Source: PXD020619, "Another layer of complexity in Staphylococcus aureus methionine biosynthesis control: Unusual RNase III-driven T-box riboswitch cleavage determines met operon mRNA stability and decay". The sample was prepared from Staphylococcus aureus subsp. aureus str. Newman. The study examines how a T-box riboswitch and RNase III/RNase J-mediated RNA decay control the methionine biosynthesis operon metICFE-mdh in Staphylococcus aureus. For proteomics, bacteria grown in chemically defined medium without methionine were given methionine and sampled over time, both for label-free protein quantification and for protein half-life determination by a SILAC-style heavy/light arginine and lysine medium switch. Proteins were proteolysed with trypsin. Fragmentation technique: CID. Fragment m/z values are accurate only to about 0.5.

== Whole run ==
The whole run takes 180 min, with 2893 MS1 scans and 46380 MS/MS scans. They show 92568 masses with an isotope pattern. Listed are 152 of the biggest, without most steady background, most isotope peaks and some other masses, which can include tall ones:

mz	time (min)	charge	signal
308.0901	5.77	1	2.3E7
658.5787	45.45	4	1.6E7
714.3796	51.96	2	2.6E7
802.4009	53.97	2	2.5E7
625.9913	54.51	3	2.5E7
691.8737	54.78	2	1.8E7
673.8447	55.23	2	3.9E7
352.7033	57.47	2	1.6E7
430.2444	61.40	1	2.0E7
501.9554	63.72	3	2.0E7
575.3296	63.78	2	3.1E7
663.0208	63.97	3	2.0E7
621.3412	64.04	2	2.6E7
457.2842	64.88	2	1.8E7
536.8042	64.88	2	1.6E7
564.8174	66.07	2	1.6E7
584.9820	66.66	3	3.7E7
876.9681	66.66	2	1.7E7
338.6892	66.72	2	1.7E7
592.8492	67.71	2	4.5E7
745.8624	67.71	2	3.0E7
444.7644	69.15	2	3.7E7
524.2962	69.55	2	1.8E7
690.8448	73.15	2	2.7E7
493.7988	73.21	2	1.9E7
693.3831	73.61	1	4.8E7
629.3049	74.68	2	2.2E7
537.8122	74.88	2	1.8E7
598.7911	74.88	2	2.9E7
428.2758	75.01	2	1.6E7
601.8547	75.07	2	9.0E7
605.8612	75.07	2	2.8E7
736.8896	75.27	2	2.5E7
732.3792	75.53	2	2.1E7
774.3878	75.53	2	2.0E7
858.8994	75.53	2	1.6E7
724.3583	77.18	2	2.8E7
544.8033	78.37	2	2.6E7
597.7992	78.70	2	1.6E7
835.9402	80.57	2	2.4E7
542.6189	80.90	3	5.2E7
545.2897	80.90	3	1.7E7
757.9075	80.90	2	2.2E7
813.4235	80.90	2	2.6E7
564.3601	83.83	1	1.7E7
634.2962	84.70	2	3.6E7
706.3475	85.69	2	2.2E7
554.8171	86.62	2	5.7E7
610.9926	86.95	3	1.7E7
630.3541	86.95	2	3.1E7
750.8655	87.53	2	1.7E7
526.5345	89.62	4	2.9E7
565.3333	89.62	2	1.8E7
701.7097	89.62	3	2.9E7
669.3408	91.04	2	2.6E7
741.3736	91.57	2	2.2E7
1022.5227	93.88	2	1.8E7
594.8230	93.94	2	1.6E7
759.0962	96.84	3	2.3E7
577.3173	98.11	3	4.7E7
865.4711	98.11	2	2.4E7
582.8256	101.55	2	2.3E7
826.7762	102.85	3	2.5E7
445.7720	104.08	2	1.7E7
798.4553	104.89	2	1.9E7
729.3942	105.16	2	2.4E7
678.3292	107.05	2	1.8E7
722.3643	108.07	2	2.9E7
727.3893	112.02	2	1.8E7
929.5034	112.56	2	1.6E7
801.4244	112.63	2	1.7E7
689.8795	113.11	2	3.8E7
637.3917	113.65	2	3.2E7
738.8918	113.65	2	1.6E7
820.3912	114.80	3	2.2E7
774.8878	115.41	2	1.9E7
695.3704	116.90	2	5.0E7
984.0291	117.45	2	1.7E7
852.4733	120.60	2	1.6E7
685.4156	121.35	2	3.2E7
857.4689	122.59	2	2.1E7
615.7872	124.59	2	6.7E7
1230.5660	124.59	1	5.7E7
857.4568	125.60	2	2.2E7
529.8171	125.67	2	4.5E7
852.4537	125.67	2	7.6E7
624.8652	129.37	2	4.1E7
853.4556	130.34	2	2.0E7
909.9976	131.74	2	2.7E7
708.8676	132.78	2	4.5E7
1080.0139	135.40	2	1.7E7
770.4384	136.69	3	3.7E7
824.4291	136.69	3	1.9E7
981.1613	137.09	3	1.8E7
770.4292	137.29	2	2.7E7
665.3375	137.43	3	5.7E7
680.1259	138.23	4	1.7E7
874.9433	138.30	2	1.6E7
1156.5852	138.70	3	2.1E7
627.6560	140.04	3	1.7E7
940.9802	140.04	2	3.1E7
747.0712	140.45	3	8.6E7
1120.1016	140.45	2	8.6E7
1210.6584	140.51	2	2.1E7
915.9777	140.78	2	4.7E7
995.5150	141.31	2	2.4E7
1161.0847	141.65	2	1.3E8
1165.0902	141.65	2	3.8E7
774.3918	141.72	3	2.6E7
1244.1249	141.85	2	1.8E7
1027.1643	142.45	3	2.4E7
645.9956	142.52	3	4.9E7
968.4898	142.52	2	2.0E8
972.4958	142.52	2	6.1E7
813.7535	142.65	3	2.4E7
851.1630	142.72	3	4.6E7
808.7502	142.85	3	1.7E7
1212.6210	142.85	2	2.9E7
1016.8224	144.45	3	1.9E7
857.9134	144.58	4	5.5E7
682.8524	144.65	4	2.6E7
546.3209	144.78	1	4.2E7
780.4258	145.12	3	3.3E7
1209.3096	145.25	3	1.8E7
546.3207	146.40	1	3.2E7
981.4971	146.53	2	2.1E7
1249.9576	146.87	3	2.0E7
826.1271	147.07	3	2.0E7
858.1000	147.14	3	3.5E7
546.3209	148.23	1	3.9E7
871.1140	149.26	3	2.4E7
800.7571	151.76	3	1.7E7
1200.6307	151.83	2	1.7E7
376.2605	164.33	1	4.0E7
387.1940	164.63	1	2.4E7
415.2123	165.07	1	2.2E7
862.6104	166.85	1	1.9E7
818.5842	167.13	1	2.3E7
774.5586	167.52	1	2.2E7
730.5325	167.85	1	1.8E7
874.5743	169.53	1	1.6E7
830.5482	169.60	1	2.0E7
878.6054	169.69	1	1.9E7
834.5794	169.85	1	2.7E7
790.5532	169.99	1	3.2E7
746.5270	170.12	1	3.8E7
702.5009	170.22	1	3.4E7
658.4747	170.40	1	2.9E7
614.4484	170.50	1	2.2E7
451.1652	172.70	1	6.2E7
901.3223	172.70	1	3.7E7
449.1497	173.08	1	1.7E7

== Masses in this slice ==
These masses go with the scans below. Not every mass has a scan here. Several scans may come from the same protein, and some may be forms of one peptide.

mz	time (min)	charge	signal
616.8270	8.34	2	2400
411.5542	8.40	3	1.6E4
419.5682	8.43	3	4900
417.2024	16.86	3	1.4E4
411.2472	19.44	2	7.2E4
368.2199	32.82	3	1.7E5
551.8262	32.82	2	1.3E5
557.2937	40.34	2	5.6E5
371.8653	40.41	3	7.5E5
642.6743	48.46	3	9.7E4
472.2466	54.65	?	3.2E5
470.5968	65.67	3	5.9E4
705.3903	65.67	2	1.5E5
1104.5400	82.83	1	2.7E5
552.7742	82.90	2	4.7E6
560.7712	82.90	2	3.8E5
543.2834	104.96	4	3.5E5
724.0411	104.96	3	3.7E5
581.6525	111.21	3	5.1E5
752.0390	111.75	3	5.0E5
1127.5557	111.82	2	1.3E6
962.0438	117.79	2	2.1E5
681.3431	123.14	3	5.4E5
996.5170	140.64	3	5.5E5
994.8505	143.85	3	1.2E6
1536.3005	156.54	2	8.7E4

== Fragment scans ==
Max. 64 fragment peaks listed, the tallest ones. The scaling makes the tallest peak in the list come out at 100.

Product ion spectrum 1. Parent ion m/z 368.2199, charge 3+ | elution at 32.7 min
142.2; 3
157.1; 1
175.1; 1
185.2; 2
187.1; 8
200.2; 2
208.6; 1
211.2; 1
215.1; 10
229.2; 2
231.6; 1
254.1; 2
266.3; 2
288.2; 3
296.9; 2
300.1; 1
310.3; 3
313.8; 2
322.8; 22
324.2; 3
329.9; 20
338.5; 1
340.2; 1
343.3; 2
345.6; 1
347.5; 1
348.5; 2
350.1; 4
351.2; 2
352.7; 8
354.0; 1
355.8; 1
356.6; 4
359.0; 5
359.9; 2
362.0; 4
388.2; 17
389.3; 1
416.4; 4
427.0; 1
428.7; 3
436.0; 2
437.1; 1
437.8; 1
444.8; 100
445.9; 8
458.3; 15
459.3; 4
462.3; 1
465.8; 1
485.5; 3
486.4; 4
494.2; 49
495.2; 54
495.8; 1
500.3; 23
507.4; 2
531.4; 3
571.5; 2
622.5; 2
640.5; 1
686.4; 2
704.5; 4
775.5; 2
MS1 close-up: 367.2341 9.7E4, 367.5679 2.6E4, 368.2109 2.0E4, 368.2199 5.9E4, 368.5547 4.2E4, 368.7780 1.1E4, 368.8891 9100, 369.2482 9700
Likeliest peptide: ITIAGGQGHLK(+8.01) - 99%
Peak labels:
  187.1 a2
  215.1 b2
  310.3 b3-H2O
  324.2 y6++
  352.7 y7++
  388.2 y8++ or y3-NH3
  444.8 y9++
  495.2 y10++
  704.5 y7
  775.5 y8

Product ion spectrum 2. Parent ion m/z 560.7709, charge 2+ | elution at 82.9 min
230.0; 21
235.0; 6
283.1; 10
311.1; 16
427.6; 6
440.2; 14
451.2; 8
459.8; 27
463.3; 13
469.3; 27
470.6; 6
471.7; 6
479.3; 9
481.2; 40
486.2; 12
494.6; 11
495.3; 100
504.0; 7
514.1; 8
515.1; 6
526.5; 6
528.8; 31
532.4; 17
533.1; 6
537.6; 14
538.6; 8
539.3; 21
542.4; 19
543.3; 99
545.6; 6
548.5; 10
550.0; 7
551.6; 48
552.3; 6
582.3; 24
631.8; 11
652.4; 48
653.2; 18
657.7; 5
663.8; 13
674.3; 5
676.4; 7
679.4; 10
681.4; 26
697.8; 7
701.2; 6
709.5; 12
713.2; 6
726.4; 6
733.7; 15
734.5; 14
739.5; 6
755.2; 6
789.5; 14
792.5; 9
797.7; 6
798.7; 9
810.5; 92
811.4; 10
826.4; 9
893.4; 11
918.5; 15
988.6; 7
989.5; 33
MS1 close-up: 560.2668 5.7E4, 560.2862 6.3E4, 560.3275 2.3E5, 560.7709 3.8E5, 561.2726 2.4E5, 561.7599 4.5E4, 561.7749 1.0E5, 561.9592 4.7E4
Likeliest peptide: YM(+15.99)EVIHEAI - 99%
Peak labels:
  283.1 a2
  311.1 b2
  440.2 b3
  451.2 y4-H2O
  459.8 b7++
  469.3 y4
  479.3 y8++
  495.3 b8++
  539.3 b4
  551.6 precursor-H2O++
  582.3 y5
  652.4 b5
  681.4 y6
  789.5 b6
  792.5 y7-H2O
  810.5 y7
  811.4 y7 iso1
  918.5 b7
  989.5 b8

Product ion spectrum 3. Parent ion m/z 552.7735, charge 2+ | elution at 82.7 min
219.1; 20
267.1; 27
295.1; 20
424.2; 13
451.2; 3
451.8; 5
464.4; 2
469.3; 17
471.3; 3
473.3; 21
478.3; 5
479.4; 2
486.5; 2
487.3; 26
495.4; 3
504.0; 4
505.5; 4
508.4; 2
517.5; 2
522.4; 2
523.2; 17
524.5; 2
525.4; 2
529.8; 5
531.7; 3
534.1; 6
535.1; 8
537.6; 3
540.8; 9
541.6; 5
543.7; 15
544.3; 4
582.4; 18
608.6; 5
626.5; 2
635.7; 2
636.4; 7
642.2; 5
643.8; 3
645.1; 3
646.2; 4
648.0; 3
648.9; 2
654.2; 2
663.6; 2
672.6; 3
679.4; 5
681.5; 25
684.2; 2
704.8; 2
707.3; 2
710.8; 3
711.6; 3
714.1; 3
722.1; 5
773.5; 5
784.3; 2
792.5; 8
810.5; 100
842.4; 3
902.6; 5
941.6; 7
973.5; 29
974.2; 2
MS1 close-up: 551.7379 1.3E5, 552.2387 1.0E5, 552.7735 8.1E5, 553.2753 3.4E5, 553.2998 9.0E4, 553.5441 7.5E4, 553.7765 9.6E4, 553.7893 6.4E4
Compared with scan 2, this peptide measures about 15.99 Da lighter. Recurring here: that scan's y4, y5, y6 and y7. Moved by the same mass: scan 2's b2 to 295.1, b3 to 424.2, b4 to 523.2, b5 to 636.4, b6 to 773.5.
Likeliest peptide: YMEVIHEAI - 99%
Peak labels:
  267.1 a2
  295.1 b2
  424.2 b3
  469.3 y4
  471.3 y8++
  487.3 b8++
  523.2 b4
  543.7 precursor-H2O++
  582.4 y5
  636.4 b5
  681.5 y6
  773.5 b6
  792.5 y7-H2O
  810.5 y7
  941.6 y8
  973.5 b8

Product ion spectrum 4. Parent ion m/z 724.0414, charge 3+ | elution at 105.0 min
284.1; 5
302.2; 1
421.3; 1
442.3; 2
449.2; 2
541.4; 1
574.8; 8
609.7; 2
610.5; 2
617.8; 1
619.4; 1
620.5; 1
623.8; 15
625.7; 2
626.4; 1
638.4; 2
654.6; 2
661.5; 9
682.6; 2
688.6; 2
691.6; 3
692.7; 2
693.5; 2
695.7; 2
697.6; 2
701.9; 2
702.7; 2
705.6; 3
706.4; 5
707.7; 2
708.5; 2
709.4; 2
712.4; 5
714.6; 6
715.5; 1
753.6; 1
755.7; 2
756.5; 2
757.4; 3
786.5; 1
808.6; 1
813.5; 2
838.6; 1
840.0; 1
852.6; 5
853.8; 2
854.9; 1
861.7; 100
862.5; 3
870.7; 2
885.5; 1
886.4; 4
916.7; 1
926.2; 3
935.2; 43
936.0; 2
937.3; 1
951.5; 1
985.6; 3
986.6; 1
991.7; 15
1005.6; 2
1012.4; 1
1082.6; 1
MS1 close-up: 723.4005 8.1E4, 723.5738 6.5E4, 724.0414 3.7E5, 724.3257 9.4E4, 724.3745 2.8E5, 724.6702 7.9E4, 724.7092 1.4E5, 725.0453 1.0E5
Likeliest peptide: STIFPNFIGHTFAVYDGRK - 99%
Peak labels:
  284.1 b3-H2O
  574.8 y15+++
  623.8 y16+++
  638.4 y5
  661.5 y17+++
  682.6 y12++
  852.6 y15-H2O++
  861.7 y15++
  935.2 y16++
  991.7 y17++

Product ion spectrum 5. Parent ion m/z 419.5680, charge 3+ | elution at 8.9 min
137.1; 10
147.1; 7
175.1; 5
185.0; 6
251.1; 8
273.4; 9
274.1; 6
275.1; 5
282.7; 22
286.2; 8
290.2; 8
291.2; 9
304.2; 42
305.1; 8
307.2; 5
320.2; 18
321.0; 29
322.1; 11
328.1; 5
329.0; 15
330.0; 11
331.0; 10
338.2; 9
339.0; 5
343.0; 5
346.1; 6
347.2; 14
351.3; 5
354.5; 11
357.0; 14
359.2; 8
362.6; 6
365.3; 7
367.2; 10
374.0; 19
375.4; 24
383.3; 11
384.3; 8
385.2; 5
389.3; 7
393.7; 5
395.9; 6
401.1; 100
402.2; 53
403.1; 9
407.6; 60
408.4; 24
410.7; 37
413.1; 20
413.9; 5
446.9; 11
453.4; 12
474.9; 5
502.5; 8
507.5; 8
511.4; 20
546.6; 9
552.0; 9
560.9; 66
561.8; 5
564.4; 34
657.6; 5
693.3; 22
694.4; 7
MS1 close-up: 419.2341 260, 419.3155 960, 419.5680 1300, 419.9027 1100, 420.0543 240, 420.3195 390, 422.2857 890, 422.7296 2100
Likeliest peptide: K(+8.01)VEAQEGSEK(+8.01)K(+8.01) - 99%
Peak labels:
  282.7 y5++ or b5++
  291.2 y2
  365.3 b3
  446.9 y8++
  507.5 y4
  511.4 y9++
  552.0 b10++ or y10-H2O++
  560.9 y10++
  564.4 y5 or b5
  693.3 y6 or b6

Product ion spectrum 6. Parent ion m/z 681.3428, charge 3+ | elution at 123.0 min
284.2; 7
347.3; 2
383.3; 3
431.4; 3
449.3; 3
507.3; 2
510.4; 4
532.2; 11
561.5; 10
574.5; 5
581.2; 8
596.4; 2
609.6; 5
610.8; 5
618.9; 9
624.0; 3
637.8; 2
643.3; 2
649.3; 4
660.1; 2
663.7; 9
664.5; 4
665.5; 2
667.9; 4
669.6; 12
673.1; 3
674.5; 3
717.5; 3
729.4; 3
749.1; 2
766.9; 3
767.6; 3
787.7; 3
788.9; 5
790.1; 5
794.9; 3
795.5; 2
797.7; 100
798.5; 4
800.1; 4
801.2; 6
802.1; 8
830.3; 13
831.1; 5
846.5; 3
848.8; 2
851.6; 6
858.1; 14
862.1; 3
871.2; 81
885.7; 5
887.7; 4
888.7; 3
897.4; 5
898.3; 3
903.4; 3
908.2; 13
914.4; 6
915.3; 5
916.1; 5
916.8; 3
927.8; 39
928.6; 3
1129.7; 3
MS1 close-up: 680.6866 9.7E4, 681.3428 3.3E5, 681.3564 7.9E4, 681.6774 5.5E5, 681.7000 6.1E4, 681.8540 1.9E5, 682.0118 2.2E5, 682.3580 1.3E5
Relative to scan 4, this peptide measures about 128.10 Da lighter. Moved by the same mass, divided by the ion's charge: that scan's y15++ to 797.7 (y14++ here), y15+++ to 532.2 (y14+++ here), y16++ to 871.2 (y15++ here), y16+++ to 581.2 (y15+++ here), y17++ to 927.8 (y16++ here).
Likeliest peptide: STIFPNFIGHTFAVYDGR - 99%
Peak labels:
  284.2 b3-H2O
  347.3 y3
  449.3 b4
  532.2 y14+++
  561.5 y10++
  581.2 y15+++
  717.5 b13++
  749.1 y13++
  766.9 b14++
  797.7 y14++
  871.2 y15++
  927.8 y16++

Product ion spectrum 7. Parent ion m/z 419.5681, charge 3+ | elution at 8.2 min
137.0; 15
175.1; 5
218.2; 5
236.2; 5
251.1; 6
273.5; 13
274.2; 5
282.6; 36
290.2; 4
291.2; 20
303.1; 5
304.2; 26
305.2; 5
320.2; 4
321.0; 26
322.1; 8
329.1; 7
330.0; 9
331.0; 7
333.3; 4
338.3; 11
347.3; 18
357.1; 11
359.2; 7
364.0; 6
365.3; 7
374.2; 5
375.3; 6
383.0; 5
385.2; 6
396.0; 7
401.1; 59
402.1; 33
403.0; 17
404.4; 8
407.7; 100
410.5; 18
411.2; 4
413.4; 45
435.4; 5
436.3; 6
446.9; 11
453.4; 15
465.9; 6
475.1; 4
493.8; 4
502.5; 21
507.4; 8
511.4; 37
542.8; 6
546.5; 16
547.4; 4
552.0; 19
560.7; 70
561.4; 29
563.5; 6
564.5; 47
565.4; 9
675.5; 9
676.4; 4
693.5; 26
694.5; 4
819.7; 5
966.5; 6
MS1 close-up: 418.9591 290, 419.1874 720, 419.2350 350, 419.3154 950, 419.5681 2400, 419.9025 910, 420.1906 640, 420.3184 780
The same precursor as scan 5. Recurring here: scan 5's b3, y2, y4, y8++, y9++ and y10++.
Likeliest peptide: K(+8.01)VEAQEGSEK(+8.01)K(+8.01) - 99%
Peak labels:
  218.2 b2-H2O
  236.2 b2
  282.6 y5++ or b5++
  291.2 y2
  338.3 b6-H2O++ or y6-H2O++
  365.3 b3
  410.5 b8-H2O++
  436.3 b4
  446.9 y8++
  502.5 y9-H2O++
  507.4 y4
  511.4 y9++
  546.5 b5-H2O or y5-H2O
  552.0 b10++ or y10-H2O++
  560.7 y10++
  564.5 y5 or b5
  675.5 b6-H2O or y6-H2O
  693.5 y6 or b6
  966.5 b9

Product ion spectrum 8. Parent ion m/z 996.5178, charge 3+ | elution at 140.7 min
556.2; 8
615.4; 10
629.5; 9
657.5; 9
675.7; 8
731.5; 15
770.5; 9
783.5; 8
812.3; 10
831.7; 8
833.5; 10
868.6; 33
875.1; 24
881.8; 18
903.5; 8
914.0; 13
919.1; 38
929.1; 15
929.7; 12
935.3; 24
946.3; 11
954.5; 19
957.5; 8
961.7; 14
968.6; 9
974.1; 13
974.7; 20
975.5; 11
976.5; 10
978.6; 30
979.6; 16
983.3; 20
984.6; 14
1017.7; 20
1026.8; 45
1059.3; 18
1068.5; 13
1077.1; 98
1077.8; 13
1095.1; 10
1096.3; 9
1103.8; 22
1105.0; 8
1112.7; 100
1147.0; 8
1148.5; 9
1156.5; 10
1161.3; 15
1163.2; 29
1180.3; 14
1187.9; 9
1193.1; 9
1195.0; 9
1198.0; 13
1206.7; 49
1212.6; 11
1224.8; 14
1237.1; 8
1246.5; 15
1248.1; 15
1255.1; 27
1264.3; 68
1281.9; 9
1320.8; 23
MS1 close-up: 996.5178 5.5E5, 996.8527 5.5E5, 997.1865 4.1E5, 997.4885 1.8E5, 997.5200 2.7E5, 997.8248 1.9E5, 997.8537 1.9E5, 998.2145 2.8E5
Likeliest peptide: LAYLDSTATSQTPVQVLNVLEDYYKR - 90%
Peak labels:
  629.5 y4
  675.7 b13++
  868.6 y14++
  919.1 y15++
  983.3 y16++
  1026.8 y17++
  1077.1 y18++
  1112.7 y19++
  1163.2 y20++
  1180.3 b22++
  1206.7 y21++
  1264.3 y22++
  1320.8 y23++

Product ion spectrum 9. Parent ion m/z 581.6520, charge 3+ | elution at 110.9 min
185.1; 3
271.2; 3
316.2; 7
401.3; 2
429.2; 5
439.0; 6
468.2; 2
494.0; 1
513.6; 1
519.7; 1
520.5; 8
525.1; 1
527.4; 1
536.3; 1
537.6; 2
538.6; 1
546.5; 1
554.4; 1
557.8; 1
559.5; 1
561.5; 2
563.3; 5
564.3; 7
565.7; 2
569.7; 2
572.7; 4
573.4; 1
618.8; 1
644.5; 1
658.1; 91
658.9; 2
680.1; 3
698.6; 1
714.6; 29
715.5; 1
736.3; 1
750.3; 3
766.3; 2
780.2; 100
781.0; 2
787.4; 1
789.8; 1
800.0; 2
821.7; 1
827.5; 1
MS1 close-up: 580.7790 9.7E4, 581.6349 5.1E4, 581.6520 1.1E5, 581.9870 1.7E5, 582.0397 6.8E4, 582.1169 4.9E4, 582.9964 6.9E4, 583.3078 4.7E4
Likeliest peptide: AIMLPPGLAFVAYSHR - 90%
Peak labels:
  185.1 b2
  316.2 b3
  429.2 b4
  439.0 y12+++
  520.5 y14+++
  658.1 y12++
  714.6 y13++
  780.2 y14++

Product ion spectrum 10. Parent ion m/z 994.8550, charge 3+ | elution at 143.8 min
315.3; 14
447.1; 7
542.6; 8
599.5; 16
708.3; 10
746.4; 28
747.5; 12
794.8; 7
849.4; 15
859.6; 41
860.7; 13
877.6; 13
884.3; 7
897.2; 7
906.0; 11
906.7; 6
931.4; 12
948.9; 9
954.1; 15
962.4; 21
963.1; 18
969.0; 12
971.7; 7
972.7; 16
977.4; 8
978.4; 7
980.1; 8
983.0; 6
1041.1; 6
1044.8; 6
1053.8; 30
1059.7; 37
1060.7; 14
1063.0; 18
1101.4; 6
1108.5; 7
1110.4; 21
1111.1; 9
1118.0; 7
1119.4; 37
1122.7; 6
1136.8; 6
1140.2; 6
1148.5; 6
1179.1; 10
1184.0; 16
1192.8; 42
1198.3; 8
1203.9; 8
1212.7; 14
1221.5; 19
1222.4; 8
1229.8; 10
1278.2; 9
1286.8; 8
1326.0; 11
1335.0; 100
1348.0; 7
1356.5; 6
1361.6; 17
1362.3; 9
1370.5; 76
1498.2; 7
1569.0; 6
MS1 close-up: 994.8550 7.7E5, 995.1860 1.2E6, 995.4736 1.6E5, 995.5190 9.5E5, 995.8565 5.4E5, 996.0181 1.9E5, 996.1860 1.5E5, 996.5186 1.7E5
Likeliest peptide: NFDVIHPLDAPYDAQGGLSILFGNIAPK - 99%
Peak labels:
  315.3 y3
  542.6 y5
  599.5 y6
  746.4 y7
  747.5 y7 iso1
  849.4 b15++
  859.6 y8
  860.7 y8 iso1
  877.6 b16++
  897.2 b17-H2O++
  906.0 b17++
  931.4 y18++
  962.4 b18++
  972.7 y9
  1053.8 b20-H2O++
  1059.7 y10
  1060.7 y10 iso1
  1063.0 b20++
  1119.4 b21++
  1122.7 b10
  1192.8 b22++
  1221.5 b23++
  1229.8 y12
  1278.2 b24++
  1286.8 y13
  1335.0 b25++
  1361.6 y26++ or b26-H2O++
  1370.5 b26++
  1569.0 b14

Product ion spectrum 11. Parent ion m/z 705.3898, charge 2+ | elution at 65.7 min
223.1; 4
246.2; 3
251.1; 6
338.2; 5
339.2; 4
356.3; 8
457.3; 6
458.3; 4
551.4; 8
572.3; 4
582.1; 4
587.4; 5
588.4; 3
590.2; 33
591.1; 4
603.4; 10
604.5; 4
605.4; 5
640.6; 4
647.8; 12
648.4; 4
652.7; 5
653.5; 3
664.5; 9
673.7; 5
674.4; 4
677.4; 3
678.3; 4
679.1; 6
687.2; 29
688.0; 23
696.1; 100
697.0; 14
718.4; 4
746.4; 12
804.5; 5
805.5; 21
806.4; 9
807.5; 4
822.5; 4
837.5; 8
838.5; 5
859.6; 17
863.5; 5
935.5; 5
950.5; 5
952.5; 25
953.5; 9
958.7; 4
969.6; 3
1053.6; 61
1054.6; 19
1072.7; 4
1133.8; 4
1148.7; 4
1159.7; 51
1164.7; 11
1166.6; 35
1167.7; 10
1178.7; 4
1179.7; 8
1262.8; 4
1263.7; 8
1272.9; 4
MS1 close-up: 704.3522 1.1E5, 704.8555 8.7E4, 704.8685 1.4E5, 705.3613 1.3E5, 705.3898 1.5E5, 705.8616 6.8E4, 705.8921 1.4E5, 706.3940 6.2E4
Likeliest peptide: HISNVLGTINDVK - 99%
Peak labels:
  223.1 a2
  246.2 y2
  251.1 b2
  338.2 b3
  457.3 y4-H2O
  551.4 b5
  588.4 y5
  664.5 b6
  696.1 precursor-H2O++
  746.4 y7
  804.5 b8-H2O
  805.5 b8-NH3
  806.4 b8-NH3 iso1
  822.5 b8
  859.6 y8
  935.5 b9
  958.7 y9
  1072.7 y10
  1159.7 y11
  1164.7 b11
  1263.7 b12
  1272.9 y12

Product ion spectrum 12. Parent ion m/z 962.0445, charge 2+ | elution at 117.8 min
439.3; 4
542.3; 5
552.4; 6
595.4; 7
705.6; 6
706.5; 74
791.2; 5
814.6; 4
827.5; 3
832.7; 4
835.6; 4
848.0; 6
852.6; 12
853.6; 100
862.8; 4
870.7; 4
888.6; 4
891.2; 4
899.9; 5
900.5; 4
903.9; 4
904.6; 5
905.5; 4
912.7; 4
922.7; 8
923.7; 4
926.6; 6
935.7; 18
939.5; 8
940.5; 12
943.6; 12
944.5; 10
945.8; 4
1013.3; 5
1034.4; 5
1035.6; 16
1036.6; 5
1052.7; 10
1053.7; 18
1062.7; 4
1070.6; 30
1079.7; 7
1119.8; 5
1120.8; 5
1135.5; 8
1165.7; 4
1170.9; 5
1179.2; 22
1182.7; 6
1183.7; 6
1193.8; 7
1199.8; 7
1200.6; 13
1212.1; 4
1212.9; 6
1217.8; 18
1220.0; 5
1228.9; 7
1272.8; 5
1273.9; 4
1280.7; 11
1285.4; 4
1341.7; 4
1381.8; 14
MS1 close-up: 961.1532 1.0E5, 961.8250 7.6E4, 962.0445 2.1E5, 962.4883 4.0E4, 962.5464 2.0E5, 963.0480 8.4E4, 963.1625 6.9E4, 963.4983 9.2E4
Likeliest peptide: SLNNLTSNLIFPNQVLK(+8.01) - 90%
Peak labels:
  542.3 b5
  706.5 y6
  827.5 b8-NH3
  835.6 y7-H2O
  853.6 y7
  939.5 b9-H2O
  940.5 b9-NH3
  1052.7 b10-H2O
  1053.7 b10-NH3
  1062.7 y9-NH3
  1070.6 b10
  1079.7 y9
  1193.8 y10
  1200.6 b11-NH3
  1217.8 b11
  1280.7 y11
  1381.8 y12

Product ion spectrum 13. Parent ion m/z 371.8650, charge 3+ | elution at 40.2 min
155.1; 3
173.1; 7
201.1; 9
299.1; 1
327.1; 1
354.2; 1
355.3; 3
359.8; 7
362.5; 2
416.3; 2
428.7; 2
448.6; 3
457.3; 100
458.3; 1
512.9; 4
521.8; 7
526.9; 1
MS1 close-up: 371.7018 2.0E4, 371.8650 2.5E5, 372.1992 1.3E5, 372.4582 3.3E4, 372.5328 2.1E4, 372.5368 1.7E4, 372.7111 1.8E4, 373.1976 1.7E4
Likeliest peptide: AEGFNHVIAR - 99%
Peak labels:
  173.1 a2
  201.1 b2
  355.3 y6++
  457.3 y8++
  512.9 y9-H2O++
  521.8 y9++

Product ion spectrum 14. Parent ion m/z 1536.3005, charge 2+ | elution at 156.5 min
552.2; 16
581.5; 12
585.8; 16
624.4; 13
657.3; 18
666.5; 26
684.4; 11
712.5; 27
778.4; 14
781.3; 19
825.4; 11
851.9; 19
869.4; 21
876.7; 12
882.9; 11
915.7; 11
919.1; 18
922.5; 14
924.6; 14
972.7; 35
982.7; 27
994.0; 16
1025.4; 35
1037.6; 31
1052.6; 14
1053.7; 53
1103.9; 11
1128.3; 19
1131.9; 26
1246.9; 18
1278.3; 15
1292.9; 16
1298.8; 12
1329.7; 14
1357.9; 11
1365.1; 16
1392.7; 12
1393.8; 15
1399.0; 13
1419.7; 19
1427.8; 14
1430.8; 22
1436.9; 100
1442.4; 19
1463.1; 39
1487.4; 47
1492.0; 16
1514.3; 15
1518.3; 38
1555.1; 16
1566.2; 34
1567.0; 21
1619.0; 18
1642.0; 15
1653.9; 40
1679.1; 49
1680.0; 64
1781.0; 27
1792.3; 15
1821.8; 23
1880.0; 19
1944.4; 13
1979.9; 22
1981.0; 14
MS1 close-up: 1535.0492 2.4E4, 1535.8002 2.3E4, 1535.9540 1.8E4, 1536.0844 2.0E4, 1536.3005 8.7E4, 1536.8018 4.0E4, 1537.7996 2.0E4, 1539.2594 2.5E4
Likeliest peptide: no confident match

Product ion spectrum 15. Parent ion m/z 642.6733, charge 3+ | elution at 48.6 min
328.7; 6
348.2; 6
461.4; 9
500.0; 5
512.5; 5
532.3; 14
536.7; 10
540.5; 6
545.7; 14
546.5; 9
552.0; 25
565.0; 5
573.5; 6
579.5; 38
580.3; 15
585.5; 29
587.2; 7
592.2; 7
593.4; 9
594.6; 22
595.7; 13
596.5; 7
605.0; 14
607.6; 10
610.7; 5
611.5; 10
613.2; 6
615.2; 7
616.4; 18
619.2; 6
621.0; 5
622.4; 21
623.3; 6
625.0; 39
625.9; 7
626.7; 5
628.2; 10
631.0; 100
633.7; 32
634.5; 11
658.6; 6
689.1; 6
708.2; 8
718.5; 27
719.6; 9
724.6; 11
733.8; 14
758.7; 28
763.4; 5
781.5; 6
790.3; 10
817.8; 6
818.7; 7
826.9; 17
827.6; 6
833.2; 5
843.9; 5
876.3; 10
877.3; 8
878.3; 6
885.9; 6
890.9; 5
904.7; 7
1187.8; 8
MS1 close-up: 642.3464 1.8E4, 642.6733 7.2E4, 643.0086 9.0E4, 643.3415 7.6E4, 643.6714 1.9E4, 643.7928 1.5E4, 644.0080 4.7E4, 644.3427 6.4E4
Likeliest peptide: ATTHTVKPGESVWAISNK - 99%
Peak labels:
  348.2 y3
  461.4 y4
  532.3 y5
  552.0 y15+++
  579.5 y16-H2O+++
  585.5 y11-H2O++ or y16+++
  593.4 b6-H2O
  594.6 y11++
  605.0 b12++
  611.5 b6
  658.6 y12++
  708.2 y13++
  718.5 y6
  719.6 y6 iso1
  724.6 b14-H2O++
  733.8 b14++
  758.7 y14++
  790.3 b15++
  826.9 y15++
  904.7 y8
  1187.8 y11

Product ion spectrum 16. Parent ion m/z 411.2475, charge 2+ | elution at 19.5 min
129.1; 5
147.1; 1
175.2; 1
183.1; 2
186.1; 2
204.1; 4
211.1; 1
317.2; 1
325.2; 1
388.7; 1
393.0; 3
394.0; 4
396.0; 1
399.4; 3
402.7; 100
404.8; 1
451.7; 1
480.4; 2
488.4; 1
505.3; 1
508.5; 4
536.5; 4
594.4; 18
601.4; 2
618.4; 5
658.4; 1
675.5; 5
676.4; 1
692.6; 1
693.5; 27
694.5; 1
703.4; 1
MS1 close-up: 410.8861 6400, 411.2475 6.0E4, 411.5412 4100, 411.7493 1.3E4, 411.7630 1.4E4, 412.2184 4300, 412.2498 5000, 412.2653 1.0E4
Likeliest peptide: KVNYIGK - 99%
Peak labels:
  129.1 y1-H2O
  204.1 y2
  402.7 precursor-H2O++
  594.4 y5
  618.4 b5
  675.5 b6
  693.5 y6
  694.5 y6 iso1

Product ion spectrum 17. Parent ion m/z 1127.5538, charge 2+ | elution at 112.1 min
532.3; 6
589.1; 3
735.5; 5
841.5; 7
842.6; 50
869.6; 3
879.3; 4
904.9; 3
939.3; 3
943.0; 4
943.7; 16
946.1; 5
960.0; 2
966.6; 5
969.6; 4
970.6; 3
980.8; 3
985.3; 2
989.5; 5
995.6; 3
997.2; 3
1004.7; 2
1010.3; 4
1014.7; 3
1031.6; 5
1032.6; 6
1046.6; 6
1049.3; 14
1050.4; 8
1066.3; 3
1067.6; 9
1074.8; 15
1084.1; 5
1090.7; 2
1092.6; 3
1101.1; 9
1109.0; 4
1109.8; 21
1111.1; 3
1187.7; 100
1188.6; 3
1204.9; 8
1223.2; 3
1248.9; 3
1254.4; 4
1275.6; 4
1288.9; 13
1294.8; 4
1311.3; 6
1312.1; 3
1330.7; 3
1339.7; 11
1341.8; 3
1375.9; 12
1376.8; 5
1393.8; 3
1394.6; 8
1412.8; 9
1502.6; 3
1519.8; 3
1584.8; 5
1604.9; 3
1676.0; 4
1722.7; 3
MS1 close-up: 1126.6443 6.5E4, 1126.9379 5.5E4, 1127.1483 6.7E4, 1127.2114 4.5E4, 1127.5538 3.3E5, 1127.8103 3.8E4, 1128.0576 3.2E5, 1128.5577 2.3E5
Likeliest peptide: YISSQADNSTPFTPNVSLFR(+10.01) - 99%
Peak labels:
  532.3 y4
  842.6 y7
  879.3 b8
  943.7 y8
  946.1 y17++
  966.6 b9
  989.5 y18++
  1049.3 b10-H2O
  1067.6 b10
  1090.7 y9
  1187.7 y10
  1188.6 y10 iso1
  1288.9 y11
  1294.8 b12-NH3
  1375.9 y12
  1376.8 y12 iso1
  1394.6 b13-H2O
  1412.8 b13
  1604.9 y14
  1676.0 y15
  1722.7 b16

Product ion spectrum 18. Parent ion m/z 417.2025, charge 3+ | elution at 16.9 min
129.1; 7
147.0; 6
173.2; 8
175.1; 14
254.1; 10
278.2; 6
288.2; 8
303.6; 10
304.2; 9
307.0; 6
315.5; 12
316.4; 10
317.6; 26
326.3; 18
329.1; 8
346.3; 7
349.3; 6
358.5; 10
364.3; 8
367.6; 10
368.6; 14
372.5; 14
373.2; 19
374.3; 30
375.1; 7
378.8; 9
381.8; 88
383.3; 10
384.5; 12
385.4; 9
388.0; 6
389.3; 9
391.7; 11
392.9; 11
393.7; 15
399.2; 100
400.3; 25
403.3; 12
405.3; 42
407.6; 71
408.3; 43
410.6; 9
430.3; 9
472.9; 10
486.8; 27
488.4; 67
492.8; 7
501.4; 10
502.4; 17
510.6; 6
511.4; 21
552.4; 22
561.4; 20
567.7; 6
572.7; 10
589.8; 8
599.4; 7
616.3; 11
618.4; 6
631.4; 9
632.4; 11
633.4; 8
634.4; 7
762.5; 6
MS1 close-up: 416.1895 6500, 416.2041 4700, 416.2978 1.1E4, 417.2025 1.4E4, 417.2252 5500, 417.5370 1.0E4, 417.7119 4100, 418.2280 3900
Likeliest peptide: AGHHC(+57.02)AQPLMK - 99%
Peak labels:
  147.0 y1
  278.2 y2
  317.6 b6++
  329.1 y8+++
  381.8 b7++
  403.3 b4
  430.3 b8++
  486.8 b9++
  488.4 y4
  492.8 y8++
  552.4 b10++
  561.4 y9++
  589.8 y10++
  599.4 y5-NH3
  616.3 y5

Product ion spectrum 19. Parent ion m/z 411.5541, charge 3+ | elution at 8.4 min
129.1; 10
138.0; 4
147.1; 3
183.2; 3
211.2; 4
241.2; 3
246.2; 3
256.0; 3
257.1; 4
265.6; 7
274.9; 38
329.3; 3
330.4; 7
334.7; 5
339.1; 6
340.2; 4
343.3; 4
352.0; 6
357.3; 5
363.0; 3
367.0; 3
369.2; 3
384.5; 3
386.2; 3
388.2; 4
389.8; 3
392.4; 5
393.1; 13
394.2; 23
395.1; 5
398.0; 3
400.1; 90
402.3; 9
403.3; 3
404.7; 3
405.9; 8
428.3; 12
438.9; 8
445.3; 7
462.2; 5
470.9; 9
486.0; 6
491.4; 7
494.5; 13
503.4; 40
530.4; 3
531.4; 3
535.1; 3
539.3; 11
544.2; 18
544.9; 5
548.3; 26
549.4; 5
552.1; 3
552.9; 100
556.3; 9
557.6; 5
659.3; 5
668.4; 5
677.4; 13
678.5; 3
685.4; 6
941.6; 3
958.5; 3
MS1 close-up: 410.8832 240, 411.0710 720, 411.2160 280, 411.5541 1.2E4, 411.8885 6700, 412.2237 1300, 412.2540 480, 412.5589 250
Likeliest peptide: KVEAQEGSEKK - 99%
Peak labels:
  129.1 y1-H2O
  147.1 y1
  211.2 b2-NH3
  274.9 y5++
  329.3 a3
  343.3 b6++
  357.3 b3
  394.2 y7-H2O++
  428.3 b4
  438.9 y8++
  470.9 b9-H2O++
  491.4 y4
  494.5 y9-H2O++
  503.4 y9++
  539.3 b5-NH3
  548.3 y5
  549.4 y5 iso1
  552.9 y10++
  556.3 b5
  668.4 b6-NH3
  677.4 y6
  678.5 y6 iso1
  685.4 b6
  958.5 b9

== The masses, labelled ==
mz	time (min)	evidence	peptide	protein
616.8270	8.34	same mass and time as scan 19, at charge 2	KVEAQEGSEKK	rpsS
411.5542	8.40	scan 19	KVEAQEGSEKK	rpsS
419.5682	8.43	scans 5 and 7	K(+8.01)VEAQEGSEK(+8.01)K(+8.01)	rpsS
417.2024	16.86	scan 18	AGHHC(+57.02)AQPLMK	csd
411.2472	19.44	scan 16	KVNYIGK	Aminotransferase, class V (A0A0H3K8Z8)
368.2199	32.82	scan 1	ITIAGGQGHLK(+8.01)	Aminotransferase, class V (A0A0H3K8Z8)
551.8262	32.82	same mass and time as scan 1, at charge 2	ITIAGGQGHLK(+8.01)	Aminotransferase, class V (A0A0H3K8Z8)
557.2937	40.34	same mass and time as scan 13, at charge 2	AEGFNHVIAR	Aminotransferase, class V (A0A0H3K8Z8)
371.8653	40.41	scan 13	AEGFNHVIAR	Aminotransferase, class V (A0A0H3K8Z8)
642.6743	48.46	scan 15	ATTHTVKPGESVWAISNK	sle1
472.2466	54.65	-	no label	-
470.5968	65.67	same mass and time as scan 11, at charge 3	HISNVLGTINDVK	csd
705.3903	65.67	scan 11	HISNVLGTINDVK	csd
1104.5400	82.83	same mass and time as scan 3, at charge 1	YMEVIHEAI	Aminotransferase, class V (A0A0H3K8Z8)
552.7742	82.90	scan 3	YMEVIHEAI	Aminotransferase, class V (A0A0H3K8Z8)
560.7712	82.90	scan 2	YM(+15.99)EVIHEAI	Aminotransferase, class V (A0A0H3K8Z8)
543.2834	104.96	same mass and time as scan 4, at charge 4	STIFPNFIGHTFAVYDGRK	rpsS
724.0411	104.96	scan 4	STIFPNFIGHTFAVYDGRK	rpsS
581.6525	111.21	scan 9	AIMLPPGLAFVAYSHR	Aminotransferase, class V (A0A0H3K8Z8)
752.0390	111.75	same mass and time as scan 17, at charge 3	YISSQADNSTPFTPNVSLFR(+10.01)	Aminotransferase, class V (A0A0H3K8Z8)
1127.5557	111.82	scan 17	YISSQADNSTPFTPNVSLFR(+10.01)	Aminotransferase, class V (A0A0H3K8Z8)
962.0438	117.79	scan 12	SLNNLTSNLIFPNQVLK(+8.01)	sle1
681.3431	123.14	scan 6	STIFPNFIGHTFAVYDGR	rpsS
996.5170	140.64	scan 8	LAYLDSTATSQTPVQVLNVLEDYYKR	a variant or close relative of csd
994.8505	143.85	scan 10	NFDVIHPLDAPYDAQGGLSILFGNIAPK	ilvD
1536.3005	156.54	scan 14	no label	-

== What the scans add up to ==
- Scans 1, 2, 3, 9, 13, 16 and 17: 6 peptides of Aminotransferase, class V (NWMN_1616, A0A0H3K8Z8). These scans cover residues 196-211, 231-250, 261-270, 324-334, 367-373 and 378-386 of its 386 residues.
- Scans 4, 5, 6, 7 and 19: 3 peptides of Small ribosomal subunit protein uS19 (rpsS, A6QJ88). These scans cover residues 18-28 and 38-56 of its 92 residues.
- Scans 8, 11 and 18: 3 peptides of Probable cysteine desulfurase (csd, P63518) or of its close relatives.
- Scans 12 and 15: 2 peptides of N-acetylmuramoyl-L-alanine amidase sle1 (sle1, P0C1U7). These scans cover residues 26-43 and 53-69 of its 334 residues.